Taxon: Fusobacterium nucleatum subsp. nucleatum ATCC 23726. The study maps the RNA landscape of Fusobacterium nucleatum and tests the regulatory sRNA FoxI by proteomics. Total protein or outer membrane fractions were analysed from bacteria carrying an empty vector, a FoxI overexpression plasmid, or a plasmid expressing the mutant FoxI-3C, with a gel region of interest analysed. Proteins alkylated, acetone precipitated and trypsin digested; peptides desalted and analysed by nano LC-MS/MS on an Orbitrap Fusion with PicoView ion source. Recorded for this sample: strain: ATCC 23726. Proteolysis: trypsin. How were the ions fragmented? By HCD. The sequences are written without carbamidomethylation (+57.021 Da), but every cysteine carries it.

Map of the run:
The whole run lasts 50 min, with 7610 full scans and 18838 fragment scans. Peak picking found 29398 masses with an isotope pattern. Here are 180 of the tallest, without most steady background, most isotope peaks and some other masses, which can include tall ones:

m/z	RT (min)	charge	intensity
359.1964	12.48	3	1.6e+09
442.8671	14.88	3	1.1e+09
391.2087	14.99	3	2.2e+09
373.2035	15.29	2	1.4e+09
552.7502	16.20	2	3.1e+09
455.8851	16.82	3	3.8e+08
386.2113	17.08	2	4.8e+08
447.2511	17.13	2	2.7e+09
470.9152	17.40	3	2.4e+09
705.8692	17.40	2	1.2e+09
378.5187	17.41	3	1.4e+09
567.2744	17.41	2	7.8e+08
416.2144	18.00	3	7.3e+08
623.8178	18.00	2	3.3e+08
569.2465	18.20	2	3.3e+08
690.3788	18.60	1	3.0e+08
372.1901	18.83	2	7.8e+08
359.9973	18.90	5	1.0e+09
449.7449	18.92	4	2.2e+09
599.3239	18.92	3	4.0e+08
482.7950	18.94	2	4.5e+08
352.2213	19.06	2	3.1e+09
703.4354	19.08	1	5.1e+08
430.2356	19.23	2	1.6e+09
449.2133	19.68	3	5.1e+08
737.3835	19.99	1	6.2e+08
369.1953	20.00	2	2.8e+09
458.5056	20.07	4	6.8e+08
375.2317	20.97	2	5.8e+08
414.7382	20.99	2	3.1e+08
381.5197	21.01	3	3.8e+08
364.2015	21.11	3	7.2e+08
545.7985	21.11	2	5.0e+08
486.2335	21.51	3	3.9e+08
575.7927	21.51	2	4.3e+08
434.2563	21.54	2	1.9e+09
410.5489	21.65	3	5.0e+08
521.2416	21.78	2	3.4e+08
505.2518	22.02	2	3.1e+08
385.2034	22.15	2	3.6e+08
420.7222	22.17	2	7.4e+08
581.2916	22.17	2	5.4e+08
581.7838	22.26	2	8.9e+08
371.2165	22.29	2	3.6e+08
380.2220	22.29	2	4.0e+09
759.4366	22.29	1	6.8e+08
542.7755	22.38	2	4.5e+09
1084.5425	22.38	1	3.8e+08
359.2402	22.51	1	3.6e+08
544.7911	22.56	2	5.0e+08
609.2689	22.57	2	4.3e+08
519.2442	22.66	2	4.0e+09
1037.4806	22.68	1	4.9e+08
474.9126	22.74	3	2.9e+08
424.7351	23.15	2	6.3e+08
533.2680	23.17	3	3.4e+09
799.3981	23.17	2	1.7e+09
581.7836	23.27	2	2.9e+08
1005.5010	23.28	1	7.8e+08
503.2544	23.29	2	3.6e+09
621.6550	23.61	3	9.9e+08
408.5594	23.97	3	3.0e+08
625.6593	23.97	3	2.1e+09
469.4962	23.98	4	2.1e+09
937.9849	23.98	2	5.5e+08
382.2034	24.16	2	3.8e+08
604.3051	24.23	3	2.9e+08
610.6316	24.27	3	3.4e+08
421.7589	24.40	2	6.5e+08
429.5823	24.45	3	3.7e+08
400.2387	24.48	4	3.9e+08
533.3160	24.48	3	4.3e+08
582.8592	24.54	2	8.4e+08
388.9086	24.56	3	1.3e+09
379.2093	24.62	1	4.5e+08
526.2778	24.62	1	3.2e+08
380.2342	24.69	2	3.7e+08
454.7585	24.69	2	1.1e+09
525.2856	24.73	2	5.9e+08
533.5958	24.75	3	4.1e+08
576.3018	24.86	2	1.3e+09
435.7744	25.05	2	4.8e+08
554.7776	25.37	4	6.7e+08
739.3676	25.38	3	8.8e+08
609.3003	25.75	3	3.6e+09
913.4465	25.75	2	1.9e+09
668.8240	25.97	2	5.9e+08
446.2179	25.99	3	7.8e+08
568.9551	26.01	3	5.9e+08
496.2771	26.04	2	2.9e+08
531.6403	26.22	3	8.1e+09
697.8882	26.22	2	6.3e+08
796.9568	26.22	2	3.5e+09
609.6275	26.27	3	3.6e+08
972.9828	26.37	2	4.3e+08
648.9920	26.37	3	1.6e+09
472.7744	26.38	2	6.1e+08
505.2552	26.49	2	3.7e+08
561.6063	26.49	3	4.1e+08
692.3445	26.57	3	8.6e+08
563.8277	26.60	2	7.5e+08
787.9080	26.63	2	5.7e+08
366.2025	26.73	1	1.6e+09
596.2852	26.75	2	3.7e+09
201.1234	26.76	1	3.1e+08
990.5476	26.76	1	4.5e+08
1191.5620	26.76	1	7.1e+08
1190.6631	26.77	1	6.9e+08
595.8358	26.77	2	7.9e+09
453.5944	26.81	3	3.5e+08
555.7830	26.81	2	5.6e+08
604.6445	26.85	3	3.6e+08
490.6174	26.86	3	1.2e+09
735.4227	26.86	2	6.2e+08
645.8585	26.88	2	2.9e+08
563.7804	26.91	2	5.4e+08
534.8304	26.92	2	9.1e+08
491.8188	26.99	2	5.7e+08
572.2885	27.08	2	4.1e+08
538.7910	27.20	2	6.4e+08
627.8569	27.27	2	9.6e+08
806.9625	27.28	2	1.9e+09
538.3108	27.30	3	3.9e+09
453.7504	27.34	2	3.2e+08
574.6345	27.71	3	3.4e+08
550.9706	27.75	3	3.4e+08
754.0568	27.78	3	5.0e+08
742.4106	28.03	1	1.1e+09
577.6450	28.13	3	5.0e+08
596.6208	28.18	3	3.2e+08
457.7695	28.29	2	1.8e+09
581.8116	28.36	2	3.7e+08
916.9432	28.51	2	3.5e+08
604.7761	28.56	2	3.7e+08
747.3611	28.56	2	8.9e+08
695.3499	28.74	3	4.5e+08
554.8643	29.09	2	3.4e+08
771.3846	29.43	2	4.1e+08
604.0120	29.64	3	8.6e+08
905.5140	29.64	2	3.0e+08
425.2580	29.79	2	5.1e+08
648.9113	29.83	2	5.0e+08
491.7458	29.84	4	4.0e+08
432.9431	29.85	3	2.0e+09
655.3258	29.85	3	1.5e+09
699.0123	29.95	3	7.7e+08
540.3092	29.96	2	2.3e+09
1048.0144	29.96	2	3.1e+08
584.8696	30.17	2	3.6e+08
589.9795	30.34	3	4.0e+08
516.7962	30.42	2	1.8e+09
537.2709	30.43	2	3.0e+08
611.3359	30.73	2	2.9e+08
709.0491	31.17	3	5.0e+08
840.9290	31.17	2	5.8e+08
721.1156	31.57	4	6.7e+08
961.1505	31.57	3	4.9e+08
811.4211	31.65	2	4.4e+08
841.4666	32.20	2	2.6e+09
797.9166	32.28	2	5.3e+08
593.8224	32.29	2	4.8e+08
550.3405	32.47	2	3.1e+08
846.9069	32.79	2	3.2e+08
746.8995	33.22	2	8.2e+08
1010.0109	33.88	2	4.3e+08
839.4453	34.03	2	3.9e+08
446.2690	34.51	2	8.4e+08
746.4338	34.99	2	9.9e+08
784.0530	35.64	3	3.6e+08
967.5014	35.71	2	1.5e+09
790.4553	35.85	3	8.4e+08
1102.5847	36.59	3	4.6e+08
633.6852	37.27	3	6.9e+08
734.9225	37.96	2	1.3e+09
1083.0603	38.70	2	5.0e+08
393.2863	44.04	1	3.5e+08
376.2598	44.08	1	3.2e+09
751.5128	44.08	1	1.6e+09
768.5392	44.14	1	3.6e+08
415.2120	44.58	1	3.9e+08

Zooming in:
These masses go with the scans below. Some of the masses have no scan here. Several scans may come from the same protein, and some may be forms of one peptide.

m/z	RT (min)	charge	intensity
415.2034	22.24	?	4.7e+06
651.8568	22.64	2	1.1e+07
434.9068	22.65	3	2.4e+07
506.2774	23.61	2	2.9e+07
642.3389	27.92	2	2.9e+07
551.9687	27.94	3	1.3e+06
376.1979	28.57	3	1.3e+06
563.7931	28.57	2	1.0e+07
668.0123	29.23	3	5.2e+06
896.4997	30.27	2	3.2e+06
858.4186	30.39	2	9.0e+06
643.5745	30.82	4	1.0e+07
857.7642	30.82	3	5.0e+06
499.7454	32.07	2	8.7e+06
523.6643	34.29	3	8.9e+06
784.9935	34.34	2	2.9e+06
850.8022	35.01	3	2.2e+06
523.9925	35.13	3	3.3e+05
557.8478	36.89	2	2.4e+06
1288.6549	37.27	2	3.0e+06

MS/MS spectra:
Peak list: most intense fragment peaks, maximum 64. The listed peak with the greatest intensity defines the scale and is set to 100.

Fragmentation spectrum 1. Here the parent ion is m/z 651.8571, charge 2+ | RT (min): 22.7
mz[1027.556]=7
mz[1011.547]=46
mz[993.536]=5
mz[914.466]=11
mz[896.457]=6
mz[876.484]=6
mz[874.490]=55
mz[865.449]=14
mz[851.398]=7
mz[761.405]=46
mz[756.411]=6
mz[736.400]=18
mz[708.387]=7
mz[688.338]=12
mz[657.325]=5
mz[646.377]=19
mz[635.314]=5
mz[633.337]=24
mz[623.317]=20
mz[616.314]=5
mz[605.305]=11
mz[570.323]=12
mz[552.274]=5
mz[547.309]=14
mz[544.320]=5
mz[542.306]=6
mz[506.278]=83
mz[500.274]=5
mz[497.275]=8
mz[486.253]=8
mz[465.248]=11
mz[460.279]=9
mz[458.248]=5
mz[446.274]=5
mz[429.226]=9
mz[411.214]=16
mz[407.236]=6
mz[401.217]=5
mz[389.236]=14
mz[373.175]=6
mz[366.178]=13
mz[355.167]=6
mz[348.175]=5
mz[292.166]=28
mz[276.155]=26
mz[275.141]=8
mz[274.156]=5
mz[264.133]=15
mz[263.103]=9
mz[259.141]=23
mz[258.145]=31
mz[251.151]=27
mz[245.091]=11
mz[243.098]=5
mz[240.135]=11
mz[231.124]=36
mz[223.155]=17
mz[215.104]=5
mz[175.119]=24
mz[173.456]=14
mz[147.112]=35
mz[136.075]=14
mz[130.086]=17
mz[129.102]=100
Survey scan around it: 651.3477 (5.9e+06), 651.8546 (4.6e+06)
Shortlist:
1. YKHLDVSALEK (prob. 0.99)
From: 8-amino-7-oxononanoate synthase (bioF, D5RDM5)
Explained peaks:
ion	m/z
y1	147.112
y2	276.155
y3	389.236
y4	460.279
y5	547.309
y5²⁺	274.156
y6	646.377
y7	761.405
y8	874.490
y9	1011.547
y9²⁺	506.278
y10²⁺	570.323
b2	292.166
b3	429.226
b4	542.306
b5	657.325
b6	756.411
b8	914.466
b9	1027.556
y1-H2O	129.102
y1-NH3	130.086
y2-H2O	258.145
y9-H2O	993.536
y9-H2O²⁺	497.275
b2-NH3	275.141
b3-H2O	411.214
b8-H2O	896.457
internal-DV	215.104
internal-HL-CO	223.155
internal-HL	251.151
internal-HLD	366.178
internal-DVSA	373.175
internal-HLDV	465.248
imm. Y	136.075

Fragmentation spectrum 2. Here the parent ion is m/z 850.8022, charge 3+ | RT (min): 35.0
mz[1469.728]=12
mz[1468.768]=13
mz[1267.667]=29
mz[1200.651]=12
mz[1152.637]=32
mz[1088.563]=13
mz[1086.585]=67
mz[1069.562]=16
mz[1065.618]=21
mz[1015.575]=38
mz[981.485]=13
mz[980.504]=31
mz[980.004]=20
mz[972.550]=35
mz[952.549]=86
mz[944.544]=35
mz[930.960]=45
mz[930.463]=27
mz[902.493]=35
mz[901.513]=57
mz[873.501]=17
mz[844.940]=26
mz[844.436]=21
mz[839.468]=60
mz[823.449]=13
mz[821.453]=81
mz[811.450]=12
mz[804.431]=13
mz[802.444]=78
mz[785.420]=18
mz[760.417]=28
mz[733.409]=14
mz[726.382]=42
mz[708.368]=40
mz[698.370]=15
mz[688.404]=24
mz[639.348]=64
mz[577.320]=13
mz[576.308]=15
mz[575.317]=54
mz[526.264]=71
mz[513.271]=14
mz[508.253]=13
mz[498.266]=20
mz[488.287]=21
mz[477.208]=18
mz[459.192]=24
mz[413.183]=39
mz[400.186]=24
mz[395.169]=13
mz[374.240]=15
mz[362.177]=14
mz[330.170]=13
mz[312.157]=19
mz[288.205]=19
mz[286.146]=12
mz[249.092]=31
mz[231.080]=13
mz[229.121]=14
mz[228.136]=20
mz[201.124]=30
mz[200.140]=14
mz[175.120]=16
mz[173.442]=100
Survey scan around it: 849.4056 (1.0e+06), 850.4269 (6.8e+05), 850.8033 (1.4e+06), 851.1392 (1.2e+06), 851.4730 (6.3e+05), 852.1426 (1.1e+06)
Shortlist:
1. STSHIISIIIGDNLNAVNLSNNLK (prob. 0.99)
From: 8-amino-7-oxononanoate synthase (bioF, D5RDM5)
Explained peaks:
ion	m/z
y3	374.240
y4	488.287
y5	575.317
y6	688.404
y7	802.444
y8	901.513
y9	972.550
y10	1086.585
b4	413.183
b5	526.264
b6	639.348
b7	726.382
b8	839.468
b9	952.549
b10	1065.618
y7-NH3	785.420
y10-NH3	1069.562
b4-H2O	395.169
b5-H2O	508.253
b7-H2O	708.368
b8-H2O	821.453
a5	498.266
internal-NL-CO	200.140
internal-IS	201.124
internal-NL	228.136
internal-IGDN	400.186

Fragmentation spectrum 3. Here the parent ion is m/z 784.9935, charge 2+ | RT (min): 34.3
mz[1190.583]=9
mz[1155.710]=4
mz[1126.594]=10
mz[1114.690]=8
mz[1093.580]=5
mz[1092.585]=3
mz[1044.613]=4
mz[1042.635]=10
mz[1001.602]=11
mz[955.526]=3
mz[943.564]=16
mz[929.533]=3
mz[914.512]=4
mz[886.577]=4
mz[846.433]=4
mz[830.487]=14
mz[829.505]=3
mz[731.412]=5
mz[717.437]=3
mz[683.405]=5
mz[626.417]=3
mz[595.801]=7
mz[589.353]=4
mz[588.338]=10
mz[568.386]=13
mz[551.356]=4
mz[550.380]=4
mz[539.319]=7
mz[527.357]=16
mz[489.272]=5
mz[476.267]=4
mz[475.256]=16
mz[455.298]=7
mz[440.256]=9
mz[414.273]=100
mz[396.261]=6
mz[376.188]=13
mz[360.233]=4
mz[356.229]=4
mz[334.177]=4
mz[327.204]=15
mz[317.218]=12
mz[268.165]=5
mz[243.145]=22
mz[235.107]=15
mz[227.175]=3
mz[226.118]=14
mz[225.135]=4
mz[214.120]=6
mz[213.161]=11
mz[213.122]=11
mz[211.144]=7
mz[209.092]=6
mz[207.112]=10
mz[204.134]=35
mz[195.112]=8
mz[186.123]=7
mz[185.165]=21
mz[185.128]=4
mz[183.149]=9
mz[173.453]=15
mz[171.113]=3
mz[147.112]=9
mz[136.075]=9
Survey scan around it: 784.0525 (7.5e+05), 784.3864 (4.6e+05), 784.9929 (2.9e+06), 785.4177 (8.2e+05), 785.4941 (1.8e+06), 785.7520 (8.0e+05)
Shortlist:
1. LVNKIDFLVIPLGK (prob. 0.99)
From: 8-amino-7-oxononanoate synthase (bioF, D5RDM5)
Explained peaks:
ion	m/z
y1	147.112
y2	204.134
y3	317.218
y4	414.273
y5	527.357
y6	626.417
y8	886.577
y9	1001.602
y10	1114.690
b2	213.161
b3	327.204
b4	455.298
b5	568.386
b6	683.405
b7	830.487
b8	943.564
b9	1042.635
b10	1155.710
y2-H2O	186.123
y4-H2O	396.261
b5-H2O	550.380
b5-NH3	551.356
a2	185.165
internal-LG	171.113
internal-IP-CO	183.149
internal-IP	211.144
internal-VN	214.120
internal-NK	243.145
internal-PLG	268.165
internal-NKI	356.229
internal-IDF	376.188
internal-DFLV	475.256
internal-IDFL	489.272

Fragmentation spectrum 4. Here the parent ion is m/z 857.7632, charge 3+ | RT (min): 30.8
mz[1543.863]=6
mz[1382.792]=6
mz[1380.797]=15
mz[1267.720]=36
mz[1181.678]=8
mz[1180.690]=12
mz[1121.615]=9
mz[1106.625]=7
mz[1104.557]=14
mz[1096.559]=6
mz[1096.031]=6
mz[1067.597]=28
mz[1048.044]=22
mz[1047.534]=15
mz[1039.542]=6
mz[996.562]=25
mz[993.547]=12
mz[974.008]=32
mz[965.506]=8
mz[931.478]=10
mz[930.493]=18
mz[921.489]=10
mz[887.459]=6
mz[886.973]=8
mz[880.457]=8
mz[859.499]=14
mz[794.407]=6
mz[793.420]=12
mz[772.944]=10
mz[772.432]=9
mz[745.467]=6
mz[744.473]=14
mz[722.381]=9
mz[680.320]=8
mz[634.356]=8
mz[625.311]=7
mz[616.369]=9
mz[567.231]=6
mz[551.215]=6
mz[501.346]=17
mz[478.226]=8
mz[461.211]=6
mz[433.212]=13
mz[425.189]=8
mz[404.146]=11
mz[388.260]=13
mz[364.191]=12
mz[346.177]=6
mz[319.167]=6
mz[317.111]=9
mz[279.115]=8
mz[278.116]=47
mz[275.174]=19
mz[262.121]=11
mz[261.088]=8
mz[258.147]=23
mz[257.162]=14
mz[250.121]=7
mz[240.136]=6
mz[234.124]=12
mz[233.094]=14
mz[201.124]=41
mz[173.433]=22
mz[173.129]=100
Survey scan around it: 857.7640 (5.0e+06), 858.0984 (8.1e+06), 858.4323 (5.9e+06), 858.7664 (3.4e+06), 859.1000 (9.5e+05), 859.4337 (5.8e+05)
Shortlist:
1. SLYNFSSNDYLSLAHDKDLLQK (prob. 0.99)
From: 8-amino-7-oxononanoate synthase (bioF, D5RDM5)
Explained peaks:
ion	m/z
y2	275.174
y3	388.260
y4	501.346
y5	616.369
y6	744.473
y7	859.499
y8	996.562
y9	1067.597
y10	1180.690
y11	1267.720
y11²⁺	634.356
y12	1380.797
y13	1543.863
y13²⁺	772.432
y15²⁺	886.973
y16²⁺	930.493
y17²⁺	974.008
y18²⁺	1047.534
y19²⁺	1104.557
b2	201.124
b3	364.191
b4	478.226
b5	625.311
y2-H2O	257.162
y2-NH3	258.147
y16-H2O²⁺	921.489
y17-NH3²⁺	965.506
y19-NH3²⁺	1096.031
b3-H2O	346.177
b4-NH3	461.211
a2	173.129
internal-NF-CO	234.124
internal-YN-CO	250.121
internal-NF	262.121
internal-YN	278.116
internal-SND	317.111
internal-SSND	404.146
internal-YNF	425.189
y18²⁺ isotope	1048.044

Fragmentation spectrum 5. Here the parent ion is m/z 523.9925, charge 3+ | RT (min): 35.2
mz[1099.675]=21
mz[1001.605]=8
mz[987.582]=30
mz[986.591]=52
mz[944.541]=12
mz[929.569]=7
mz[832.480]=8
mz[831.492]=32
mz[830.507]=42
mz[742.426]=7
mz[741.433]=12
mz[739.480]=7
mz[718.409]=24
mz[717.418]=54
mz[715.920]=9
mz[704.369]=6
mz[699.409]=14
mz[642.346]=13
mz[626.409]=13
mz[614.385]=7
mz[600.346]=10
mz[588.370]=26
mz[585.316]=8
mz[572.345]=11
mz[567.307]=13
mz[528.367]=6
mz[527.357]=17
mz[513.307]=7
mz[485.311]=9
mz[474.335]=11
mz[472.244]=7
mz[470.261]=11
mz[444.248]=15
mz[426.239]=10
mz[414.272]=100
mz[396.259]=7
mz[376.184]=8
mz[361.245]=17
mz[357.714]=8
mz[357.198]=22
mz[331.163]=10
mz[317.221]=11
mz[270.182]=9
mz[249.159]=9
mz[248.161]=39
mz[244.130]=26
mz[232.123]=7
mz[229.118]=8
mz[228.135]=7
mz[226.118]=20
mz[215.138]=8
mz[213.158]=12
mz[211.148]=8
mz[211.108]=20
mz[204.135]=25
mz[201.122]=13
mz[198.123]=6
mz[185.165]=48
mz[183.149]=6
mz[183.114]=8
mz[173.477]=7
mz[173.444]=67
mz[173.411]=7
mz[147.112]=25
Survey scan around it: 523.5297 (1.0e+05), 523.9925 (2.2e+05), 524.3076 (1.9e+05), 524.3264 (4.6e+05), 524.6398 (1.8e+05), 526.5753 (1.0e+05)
Shortlist:
1. LVDKIDFLVIPLGK (prob. 0.95)
From: 8-amino-7-oxononanoate synthase (bioF, D5RDM5) (or a close relative)
Explained peaks:
ion	m/z
y1	147.112
y2	204.135
y3	317.221
y4	414.272
y5	527.357
y9	1001.605
b2	213.158
b8	944.541
y4-H2O	396.259
b9-H2O²⁺	513.307
a2	185.165
internal-DKID	472.244

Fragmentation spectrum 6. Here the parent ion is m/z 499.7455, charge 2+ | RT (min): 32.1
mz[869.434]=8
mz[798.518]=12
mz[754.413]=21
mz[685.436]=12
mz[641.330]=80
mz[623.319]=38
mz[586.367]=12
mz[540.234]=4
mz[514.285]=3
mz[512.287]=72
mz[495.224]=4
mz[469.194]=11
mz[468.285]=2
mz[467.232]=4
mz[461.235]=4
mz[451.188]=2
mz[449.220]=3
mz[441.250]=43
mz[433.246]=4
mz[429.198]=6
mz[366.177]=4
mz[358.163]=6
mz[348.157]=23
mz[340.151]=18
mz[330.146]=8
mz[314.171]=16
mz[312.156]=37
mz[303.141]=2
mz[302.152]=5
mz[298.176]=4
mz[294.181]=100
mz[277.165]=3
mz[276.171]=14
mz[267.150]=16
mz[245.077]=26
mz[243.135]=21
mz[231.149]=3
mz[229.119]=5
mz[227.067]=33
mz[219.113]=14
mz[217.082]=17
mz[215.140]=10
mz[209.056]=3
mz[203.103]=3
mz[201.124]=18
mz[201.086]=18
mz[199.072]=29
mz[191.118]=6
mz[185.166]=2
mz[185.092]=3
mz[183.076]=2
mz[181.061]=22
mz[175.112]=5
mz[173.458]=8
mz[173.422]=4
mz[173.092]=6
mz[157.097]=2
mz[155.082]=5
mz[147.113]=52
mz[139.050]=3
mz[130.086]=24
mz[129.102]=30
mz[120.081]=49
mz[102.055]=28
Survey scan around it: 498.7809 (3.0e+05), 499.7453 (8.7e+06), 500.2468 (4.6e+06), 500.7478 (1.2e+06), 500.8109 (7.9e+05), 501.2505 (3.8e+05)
Shortlist:
1. EDIEAFFK (prob. 0.99)
From: 8-amino-7-oxononanoate synthase (bioF, D5RDM5)
Explained peaks:
ion	m/z
y1	147.113
y2	294.181
y3	441.250
y4	512.287
y5	641.330
y6	754.413
y7	869.434
b2	245.077
b3	358.163
y1-H2O	129.102
y1-NH3	130.086
y2-H2O	276.171
y5-H2O	623.319
b2-H2O	227.067
b3-H2O	340.151
b4-H2O	469.194
b5-H2O	540.234
a1	102.055
a2	217.082
internal-EA-CO	173.092
internal-EA-H2O	183.076
internal-AF-CO	191.118
internal-EA	201.086
internal-DI-CO	201.124
internal-IE-CO	215.140
internal-AF	219.113
internal-DI	229.119
internal-IE	243.135
internal-IEA	314.171
internal-EAF-H2O	330.146
internal-EAF	348.157
internal-DIEA	429.198
internal-EAFF	495.224
imm. F	120.081

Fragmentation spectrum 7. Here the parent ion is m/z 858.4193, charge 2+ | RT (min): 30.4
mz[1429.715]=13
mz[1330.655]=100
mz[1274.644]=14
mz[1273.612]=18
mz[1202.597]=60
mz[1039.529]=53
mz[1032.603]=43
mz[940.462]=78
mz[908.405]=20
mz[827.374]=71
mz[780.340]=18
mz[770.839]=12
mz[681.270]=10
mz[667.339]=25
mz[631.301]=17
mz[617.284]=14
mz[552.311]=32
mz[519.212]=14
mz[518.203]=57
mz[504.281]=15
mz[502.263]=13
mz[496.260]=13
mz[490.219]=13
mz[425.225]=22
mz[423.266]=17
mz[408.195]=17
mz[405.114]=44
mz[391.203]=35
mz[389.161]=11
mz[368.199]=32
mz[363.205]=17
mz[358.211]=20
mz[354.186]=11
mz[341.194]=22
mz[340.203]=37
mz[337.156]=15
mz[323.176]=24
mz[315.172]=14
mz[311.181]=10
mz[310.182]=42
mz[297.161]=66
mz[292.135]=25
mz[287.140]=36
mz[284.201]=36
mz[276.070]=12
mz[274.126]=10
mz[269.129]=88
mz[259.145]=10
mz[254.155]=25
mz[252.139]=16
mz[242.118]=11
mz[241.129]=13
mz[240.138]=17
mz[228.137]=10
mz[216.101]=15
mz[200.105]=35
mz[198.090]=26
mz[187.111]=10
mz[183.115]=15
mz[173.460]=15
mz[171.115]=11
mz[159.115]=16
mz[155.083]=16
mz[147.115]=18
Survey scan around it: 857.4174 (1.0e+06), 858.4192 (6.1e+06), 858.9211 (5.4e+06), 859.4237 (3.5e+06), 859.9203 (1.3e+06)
Shortlist:
1. AGASVGAYVICDEIYK (prob. 0.99)
From: 8-amino-7-oxononanoate synthase (bioF, D5RDM5)
Explained peaks:
ion	m/z
y1	147.115
y2	310.182
y3	423.266
y4	552.311
y5	667.339
y6	827.374
y7	940.462
y8	1039.529
y9	1202.597
y10	1273.612
y11	1330.655
y12	1429.715
b3	200.105
b4	287.140
b4-H2O	269.129
b5-H2O	368.199
b6-H2O	425.225
b7-H2O	496.260
a4	259.145
internal-SV-CO	159.115
internal-SV	187.111
internal-GAS-H2O	198.090
internal-GAS	216.101
internal-VGA	228.137
internal-IC	274.126
internal-CD	276.070
internal-GAY	292.135
internal-GASV	315.172
internal-VGAY	391.203
internal-CDE	405.114
internal-ICDE	518.203

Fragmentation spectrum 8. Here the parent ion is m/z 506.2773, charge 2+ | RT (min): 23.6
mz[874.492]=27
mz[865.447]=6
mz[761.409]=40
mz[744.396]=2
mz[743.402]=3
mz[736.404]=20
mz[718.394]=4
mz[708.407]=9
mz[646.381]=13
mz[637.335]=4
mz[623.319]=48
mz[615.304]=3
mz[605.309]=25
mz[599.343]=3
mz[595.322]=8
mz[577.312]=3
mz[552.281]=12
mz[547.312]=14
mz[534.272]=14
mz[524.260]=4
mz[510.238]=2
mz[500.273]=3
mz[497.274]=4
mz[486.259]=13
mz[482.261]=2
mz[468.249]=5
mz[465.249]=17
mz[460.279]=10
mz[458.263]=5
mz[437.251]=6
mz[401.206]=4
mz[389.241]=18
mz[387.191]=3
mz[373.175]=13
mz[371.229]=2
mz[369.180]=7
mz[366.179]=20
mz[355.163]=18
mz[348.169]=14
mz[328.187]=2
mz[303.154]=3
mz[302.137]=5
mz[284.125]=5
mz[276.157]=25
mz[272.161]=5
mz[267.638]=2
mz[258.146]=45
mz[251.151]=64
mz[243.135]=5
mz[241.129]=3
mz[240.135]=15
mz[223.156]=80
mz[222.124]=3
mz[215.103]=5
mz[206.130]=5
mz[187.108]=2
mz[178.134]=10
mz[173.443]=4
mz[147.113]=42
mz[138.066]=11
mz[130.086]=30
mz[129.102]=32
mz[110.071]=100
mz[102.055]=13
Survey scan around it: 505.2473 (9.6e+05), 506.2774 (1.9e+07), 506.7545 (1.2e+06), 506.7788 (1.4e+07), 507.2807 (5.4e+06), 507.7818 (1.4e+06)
Against scan 1, this peptide measures about 291.16 Da lighter. The peaks in common include that scan's y1, y2, y3, y4, y5, y6, y7 and y8. Shifted by that mass: that scan's b4 to 251.151 (b2 here), b6 to 465.249 (b4 here), b8 to 623.319 (b6 here), b9 to 736.404 (b7 here).
Shortlist:
1. HLDVSALEK (prob. 0.99)
From: 8-amino-7-oxononanoate synthase (bioF, D5RDM5)
Explained peaks:
ion	m/z
y1	147.113
y2	276.157
y3	389.241
y4	460.279
y5	547.312
y6	646.381
y7	761.409
y8	874.492
b2	251.151
b3	366.179
b4	465.249
b5	552.281
b6	623.319
b7	736.404
b8	865.447
y1-H2O	129.102
y1-NH3	130.086
y2-H2O	258.146
y3-H2O	371.229
y7-H2O	743.402
b3-H2O	348.169
b5-H2O	534.272
b5-H2O²⁺	267.638
b6-H2O	605.309
b6-H2O²⁺	303.154
b7-H2O	718.394
a2	223.156
a4	437.251
a6	595.322
a7	708.407
p-H2O²⁺	497.274
internal-VS	187.108
internal-DV	215.103
internal-LE	243.135
internal-SAL	272.161
internal-DVS-H2O	284.125
internal-DVS	302.137
internal-LDV	328.187
internal-DVSA	373.175
internal-SALE	401.206
imm. E	102.055
imm. H	110.071

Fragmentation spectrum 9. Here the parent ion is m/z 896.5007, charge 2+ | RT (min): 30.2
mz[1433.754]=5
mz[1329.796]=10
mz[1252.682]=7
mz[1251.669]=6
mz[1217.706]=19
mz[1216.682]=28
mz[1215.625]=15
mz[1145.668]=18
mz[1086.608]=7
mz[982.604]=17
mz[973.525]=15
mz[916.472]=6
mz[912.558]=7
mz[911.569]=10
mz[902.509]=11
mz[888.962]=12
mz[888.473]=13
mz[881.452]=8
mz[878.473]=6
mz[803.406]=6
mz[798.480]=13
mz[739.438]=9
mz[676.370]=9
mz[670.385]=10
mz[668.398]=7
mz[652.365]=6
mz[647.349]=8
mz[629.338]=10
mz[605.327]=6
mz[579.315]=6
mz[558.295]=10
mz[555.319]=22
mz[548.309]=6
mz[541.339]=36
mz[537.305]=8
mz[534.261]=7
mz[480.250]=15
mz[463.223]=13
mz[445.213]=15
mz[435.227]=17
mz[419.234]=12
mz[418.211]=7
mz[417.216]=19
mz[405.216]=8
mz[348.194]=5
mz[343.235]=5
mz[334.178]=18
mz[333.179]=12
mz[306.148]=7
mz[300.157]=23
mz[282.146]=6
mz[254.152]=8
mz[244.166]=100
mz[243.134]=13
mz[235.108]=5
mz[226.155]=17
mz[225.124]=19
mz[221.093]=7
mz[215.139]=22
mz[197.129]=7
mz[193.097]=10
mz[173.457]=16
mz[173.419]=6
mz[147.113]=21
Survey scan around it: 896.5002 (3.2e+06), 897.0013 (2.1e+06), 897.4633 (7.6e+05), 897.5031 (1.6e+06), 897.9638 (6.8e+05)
Shortlist:
1. ELGYLAYAIKEPTVPK (prob. 0.99)
From: 8-amino-7-oxononanoate synthase (bioF, D5RDM5)
Explained peaks:
ion	m/z
y1	147.113
y2	244.166
y3	343.235
y5	541.339
y6	670.385
y7	798.480
y8	911.569
y9	982.604
y10	1145.668
y11	1216.682
y12	1329.796
b2	243.134
b3	300.157
b4	463.223
b6	647.349
b8	881.452
b11	1251.669
y2-H2O	226.155
y6-H2O	652.365
b2-H2O	225.124
b3-H2O	282.146
b4-H2O	445.213
b5-H2O	558.295
b6-H2O	629.338
a2	215.139
a4	435.227
internal-GY-CO	193.097
internal-VP	197.129
internal-GY	221.093
internal-AY	235.108
internal-AYA	306.148
internal-LGY	334.178
internal-YLA	348.194
internal-GYLA	405.216
internal-LAYA	419.234
b11 isotope	1252.682

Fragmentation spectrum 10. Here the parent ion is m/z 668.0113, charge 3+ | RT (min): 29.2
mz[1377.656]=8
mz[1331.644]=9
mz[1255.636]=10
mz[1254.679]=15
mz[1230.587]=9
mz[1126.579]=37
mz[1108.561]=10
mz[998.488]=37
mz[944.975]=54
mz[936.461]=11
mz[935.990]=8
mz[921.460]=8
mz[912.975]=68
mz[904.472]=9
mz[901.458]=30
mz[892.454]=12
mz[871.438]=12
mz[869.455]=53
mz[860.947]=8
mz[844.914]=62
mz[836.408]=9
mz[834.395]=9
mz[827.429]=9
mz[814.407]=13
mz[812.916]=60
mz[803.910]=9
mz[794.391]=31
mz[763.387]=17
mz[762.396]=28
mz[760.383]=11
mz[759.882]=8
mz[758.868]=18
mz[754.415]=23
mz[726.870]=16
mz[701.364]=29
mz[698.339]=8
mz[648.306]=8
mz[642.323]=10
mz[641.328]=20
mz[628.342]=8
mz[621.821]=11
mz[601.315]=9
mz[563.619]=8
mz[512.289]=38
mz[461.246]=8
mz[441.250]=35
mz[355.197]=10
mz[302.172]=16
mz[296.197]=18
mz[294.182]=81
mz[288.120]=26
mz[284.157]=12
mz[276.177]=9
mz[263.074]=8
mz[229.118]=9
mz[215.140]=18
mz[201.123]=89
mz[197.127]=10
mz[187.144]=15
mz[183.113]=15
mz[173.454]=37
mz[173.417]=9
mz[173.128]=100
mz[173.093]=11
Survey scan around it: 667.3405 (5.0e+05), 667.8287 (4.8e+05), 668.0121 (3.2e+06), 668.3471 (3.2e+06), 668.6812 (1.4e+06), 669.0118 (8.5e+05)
Compared with scan 6, the neutral mass is about 1003.54 Da heavier. Shared peaks include scan 6's y2, y3, y4, y5 and y6.
Shortlist:
1. ISLTADM(ox)KKEDIEAFFK (prob. 0.99)
From: 8-amino-7-oxononanoate synthase (bioF, D5RDM5)
Explained peaks:
ion	m/z
y2	294.182
y3	441.250
y4	512.289
y5	641.328
y6	754.415
y8	998.488
y9	1126.579
y10	1254.679
y11²⁺	701.364
y12²⁺	758.868
y13²⁺	794.391
y14²⁺	844.914
y15²⁺	901.458
y16²⁺	944.975
b2	201.123
b6	601.315
y9-H2O	1108.561
y12-CH4SO²⁺	726.870
y13-CH4SO²⁺	762.396
y14-CH4SO²⁺	812.916
y14-NH3²⁺	836.408
y15-CH4SO²⁺	869.455
y15-H2O²⁺	892.454
y16-CH4SO²⁺	912.975
y16-NH3²⁺	936.461
b2-H2O	183.113
b3-H2O	296.197
a2	173.128
internal-TA	173.093
internal-LT-CO	187.144
internal-LT-H2O	197.127
internal-LT	215.140
internal-DI	229.118
internal-TAD	288.120
internal-SLT	302.172

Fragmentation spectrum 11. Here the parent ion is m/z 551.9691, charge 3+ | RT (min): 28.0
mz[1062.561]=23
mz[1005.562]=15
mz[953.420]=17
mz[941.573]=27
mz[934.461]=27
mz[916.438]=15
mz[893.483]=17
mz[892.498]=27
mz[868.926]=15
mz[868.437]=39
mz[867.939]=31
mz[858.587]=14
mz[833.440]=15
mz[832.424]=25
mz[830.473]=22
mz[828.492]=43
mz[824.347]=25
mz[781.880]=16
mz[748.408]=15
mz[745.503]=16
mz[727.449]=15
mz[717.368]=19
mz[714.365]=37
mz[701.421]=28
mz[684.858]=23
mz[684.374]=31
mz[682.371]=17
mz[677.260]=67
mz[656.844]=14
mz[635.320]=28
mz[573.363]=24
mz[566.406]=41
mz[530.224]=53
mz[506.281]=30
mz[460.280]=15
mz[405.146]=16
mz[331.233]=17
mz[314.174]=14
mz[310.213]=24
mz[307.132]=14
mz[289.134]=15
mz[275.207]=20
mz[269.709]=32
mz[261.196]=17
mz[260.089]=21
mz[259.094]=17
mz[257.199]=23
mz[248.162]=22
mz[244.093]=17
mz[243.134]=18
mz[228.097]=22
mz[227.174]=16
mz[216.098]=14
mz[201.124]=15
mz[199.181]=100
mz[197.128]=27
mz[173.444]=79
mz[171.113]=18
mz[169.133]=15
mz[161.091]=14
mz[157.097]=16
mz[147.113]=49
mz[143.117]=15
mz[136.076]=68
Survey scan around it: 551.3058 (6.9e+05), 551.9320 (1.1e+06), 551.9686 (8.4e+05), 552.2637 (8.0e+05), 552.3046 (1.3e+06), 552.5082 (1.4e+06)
Shortlist:
1. LIDGSYLTVM(ox)RLEK (prob. 0.35)
From: 8-amino-7-oxononanoate synthase (bioF, D5RDM5), if the peptide is right
Explained peaks:
ion	m/z
y1	147.113
y7	892.498
y8	1005.562
y11²⁺	656.844
y12²⁺	714.365
b2	227.174
y6-CH4SO	727.449
y7-CH4SO	828.492
y8-CH4SO	941.573
a2	199.181
imm. Y	136.076

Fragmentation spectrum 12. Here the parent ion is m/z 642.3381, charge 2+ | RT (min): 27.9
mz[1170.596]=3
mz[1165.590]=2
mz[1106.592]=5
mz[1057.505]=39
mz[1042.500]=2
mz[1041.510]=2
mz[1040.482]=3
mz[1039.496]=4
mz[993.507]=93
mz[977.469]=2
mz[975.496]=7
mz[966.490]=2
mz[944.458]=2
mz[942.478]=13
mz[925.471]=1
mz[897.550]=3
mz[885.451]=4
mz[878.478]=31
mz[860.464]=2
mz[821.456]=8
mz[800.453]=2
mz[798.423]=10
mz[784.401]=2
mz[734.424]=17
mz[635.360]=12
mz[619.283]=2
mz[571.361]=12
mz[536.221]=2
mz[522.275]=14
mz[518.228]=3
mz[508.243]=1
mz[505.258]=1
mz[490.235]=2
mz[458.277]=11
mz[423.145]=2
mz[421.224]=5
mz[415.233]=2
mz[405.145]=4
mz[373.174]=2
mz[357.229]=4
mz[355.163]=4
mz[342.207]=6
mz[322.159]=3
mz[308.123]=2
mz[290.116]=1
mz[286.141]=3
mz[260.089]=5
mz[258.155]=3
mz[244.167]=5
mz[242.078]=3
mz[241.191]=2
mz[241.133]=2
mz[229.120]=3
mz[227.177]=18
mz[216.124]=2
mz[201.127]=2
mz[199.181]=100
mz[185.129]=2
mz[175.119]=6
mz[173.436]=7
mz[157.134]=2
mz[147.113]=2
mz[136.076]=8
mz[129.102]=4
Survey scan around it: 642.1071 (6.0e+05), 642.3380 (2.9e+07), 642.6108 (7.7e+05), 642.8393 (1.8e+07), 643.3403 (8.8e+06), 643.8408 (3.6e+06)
Shortlist:
1. LIDGSYLTVM(ox)R (prob. 0.99)
From: 8-amino-7-oxononanoate synthase (bioF, D5RDM5)
Explained peaks:
ion	m/z
y1	175.119
y2	322.159
y3	421.224
y4	522.275
y5	635.360
y6	798.423
y7	885.451
y8	942.478
y9	1057.505
y10	1170.596
b2	227.177
b3	342.207
y3-CH4SO	357.229
y4-CH4SO	458.277
y5-CH4SO	571.361
y6-CH4SO	734.424
y7-CH4SO	821.456
y8-CH4SO	878.478
y9-CH4SO	993.507
y9-H2O	1039.496
y9-NH3	1040.482
y10-CH4SO	1106.592
a2	199.181
internal-ID	229.120
internal-DGS-H2O	242.078
internal-DGS	260.089
internal-IDG	286.141
internal-IDGS	373.174
imm. Y	136.076

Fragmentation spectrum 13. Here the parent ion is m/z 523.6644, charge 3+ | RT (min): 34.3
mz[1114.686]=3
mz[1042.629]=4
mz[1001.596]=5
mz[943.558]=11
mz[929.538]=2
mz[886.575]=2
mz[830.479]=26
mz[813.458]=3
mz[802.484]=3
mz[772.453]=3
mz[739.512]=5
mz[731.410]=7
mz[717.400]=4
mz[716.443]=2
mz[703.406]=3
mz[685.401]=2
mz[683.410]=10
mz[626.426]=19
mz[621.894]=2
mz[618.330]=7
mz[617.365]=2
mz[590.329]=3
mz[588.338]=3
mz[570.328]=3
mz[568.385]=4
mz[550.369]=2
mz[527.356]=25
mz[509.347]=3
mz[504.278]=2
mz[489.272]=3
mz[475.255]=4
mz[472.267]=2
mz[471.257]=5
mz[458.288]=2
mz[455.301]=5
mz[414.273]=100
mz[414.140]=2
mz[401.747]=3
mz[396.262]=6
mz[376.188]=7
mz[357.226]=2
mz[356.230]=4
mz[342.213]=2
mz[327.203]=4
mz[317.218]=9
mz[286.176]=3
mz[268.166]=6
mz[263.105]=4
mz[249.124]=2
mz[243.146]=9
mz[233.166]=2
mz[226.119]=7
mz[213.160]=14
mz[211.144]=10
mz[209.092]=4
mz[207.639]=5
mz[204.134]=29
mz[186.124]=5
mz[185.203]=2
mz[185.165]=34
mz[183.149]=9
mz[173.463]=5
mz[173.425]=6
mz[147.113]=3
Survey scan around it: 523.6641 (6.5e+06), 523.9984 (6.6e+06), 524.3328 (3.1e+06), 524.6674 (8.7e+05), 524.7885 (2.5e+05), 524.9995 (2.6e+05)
Same neutral mass as scan 3, at another charge and at about the same time. Shared peaks include scan 3's y2, y3, y4, y5, y6, y8, y9 and y10.
Shortlist:
1. LVNKIDFLVIPLGK (prob. 0.99)
From: 8-amino-7-oxononanoate synthase (bioF, D5RDM5)
Explained peaks:
ion	m/z
y1	147.113
y2	204.134
y3	317.218
y4	414.273
y4²⁺	207.639
y5	527.356
y6	626.426
y7	739.512
y8	886.575
y9	1001.596
y10	1114.686
y11²⁺	621.894
b2	213.160
b3	327.203
b4	455.301
b5	568.385
b6	683.410
b6²⁺	342.213
b7	830.479
b8	943.558
b9	1042.629
y2-H2O	186.124
y4-H2O	396.262
b5-H2O	550.369
b7-NH3	813.458
a2	185.165
a7	802.484
internal-IP-CO	183.149
internal-IP	211.144
internal-NK	243.146
internal-DF	263.105
internal-PLG	268.166
internal-NKI	356.230
internal-IDF	376.188
internal-NKID	471.257
internal-DFLV	475.255
internal-IDFL	489.272
internal-KIDF	504.278

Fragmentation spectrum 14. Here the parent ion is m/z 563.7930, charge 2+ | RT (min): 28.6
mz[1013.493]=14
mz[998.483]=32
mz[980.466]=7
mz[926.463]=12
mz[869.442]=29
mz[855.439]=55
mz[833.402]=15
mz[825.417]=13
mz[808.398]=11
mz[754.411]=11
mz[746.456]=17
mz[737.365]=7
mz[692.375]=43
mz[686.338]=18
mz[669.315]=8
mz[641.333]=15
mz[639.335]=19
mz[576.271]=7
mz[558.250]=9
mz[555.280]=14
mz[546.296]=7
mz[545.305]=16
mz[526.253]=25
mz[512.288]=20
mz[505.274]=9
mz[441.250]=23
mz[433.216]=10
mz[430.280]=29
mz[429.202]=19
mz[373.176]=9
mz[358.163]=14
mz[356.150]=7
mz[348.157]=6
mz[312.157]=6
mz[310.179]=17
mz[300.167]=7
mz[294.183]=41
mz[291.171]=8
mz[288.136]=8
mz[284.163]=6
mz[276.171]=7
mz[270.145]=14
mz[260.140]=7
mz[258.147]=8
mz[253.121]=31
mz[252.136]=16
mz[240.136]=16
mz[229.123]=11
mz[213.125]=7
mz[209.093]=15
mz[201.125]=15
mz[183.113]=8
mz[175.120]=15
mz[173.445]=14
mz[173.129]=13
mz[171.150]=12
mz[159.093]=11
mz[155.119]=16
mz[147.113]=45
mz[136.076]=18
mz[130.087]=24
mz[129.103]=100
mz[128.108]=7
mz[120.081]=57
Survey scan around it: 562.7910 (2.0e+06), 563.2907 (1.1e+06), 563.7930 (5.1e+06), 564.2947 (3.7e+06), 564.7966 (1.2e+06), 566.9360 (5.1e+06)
Compared with scan 6, this peptide measures about 128.10 Da heavier. Recurring here: scan 6's y1, y2, y3, y4, y5, y6 and y7. Moved by the same mass: scan 6's b2 to 373.176 (b3 here).
Shortlist:
1. KEDIEAFFK (prob. 0.99)
From: 8-amino-7-oxononanoate synthase (bioF, D5RDM5)
Explained peaks:
ion	m/z
y1	147.113
y2	294.183
y3	441.250
y4	512.288
y5	641.333
y6	754.411
y7	869.442
y8	998.483
b2	258.147
b3	373.176
b6	686.338
b7	833.402
b8	980.466
y1-H2O	129.103
y1-NH3	130.087
y2-H2O	276.171
y5-H2O²⁺	312.157
b2-H2O	240.136
b3-NH3	356.150
b6-NH3	669.315
p-NH3²⁺	555.280
internal-EAF	348.157
internal-EDI	358.163
internal-DIEA	429.202
imm. F	120.081

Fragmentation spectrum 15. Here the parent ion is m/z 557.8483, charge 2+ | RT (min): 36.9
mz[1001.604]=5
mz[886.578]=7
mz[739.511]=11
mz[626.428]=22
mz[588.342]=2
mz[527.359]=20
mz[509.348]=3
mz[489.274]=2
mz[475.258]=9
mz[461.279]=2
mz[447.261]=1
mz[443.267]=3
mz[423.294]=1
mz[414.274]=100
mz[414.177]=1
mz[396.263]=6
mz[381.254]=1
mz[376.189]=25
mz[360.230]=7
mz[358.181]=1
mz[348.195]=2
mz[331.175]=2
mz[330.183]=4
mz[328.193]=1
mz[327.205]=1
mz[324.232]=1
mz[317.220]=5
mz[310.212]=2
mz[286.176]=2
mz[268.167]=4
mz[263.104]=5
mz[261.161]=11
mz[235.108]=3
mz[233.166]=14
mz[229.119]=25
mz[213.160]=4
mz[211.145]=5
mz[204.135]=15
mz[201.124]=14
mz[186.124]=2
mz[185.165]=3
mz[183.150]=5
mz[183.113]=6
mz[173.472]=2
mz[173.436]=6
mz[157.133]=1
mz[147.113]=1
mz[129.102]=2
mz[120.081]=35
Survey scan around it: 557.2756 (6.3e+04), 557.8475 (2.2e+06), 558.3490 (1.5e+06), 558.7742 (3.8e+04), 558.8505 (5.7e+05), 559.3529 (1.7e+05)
Compared with scan 13, the neutral mass is about 454.29 Da lighter. Recurring here: that scan's y2, y3, y4, y5, y6, y7, y8 and y9. Moved by the same mass: that scan's b6 to 229.119 (b2 here), b7 to 376.189 (b3 here), b8 to 489.274 (b4 here), b9 to 588.342 (b5 here).
Shortlist:
1. IDFLVIPLGK (prob. 0.99)
From: 8-amino-7-oxononanoate synthase (bioF, D5RDM5)
Explained peaks:
ion	m/z
y1	147.113
y2	204.135
y3	317.220
y4	414.274
y5	527.359
y6	626.428
y7	739.511
y8	886.578
y9	1001.604
b2	229.119
b3	376.189
b4	489.274
b5	588.342
y1-H2O	129.102
y2-H2O	186.124
y4-H2O	396.263
b3-H2O	358.181
a2	201.124
a3	348.195
a4	461.279
internal-IP-CO	183.150
internal-LV-CO	185.165
internal-IP	211.145
internal-LV	213.160
internal-FL-CO	233.166
internal-DF-CO	235.108
internal-FL	261.161
internal-DF	263.104
internal-PLG	268.167
internal-VIP	310.212
internal-IPL	324.232
internal-FLV	360.230
internal-IPLG	381.254
internal-DFLV	475.258
imm. F	120.081

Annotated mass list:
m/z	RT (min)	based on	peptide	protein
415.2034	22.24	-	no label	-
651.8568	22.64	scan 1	YKHLDVSALEK	bioF
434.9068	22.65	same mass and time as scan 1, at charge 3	YKHLDVSALEK	bioF
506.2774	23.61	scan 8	HLDVSALEK	bioF
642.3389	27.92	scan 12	LIDGSYLTVM(ox)R	bioF
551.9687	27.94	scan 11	LIDGSYLTVM(ox)RLEK (only a guess)	bioF, if the peptide is right
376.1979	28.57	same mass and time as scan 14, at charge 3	KEDIEAFFK	bioF
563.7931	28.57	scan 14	KEDIEAFFK	bioF
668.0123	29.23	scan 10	ISLTADM(ox)KKEDIEAFFK	bioF
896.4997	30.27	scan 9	ELGYLAYAIKEPTVPK	bioF
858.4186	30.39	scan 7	AGASVGAYVICDEIYK	bioF
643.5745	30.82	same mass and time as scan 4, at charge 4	SLYNFSSNDYLSLAHDKDLLQK	bioF
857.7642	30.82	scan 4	SLYNFSSNDYLSLAHDKDLLQK	bioF
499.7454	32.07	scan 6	EDIEAFFK	bioF
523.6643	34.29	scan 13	LVNKIDFLVIPLGK	bioF
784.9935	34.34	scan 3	LVNKIDFLVIPLGK	bioF
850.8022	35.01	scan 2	STSHIISIIIGDNLNAVNLSNNLK	bioF
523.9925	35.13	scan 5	LVDKIDFLVIPLGK	bioF (or a close relative)
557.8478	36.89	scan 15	IDFLVIPLGK	bioF
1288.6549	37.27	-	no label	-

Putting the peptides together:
- Scans 1, 2, 3, 4, 5, 6, 7, 8, 9, 10, 12, 13, 14 and 15: 13 peptides of 8-amino-7-oxononanoate synthase (bioF, D5RDM5). These scans cover residues 28-49, 68-78, 139-149, 213-242, 303-342 and 349-365 of its 377 residues. 1 of the peptides could also come from a close relative. Scan 11 may belong here too.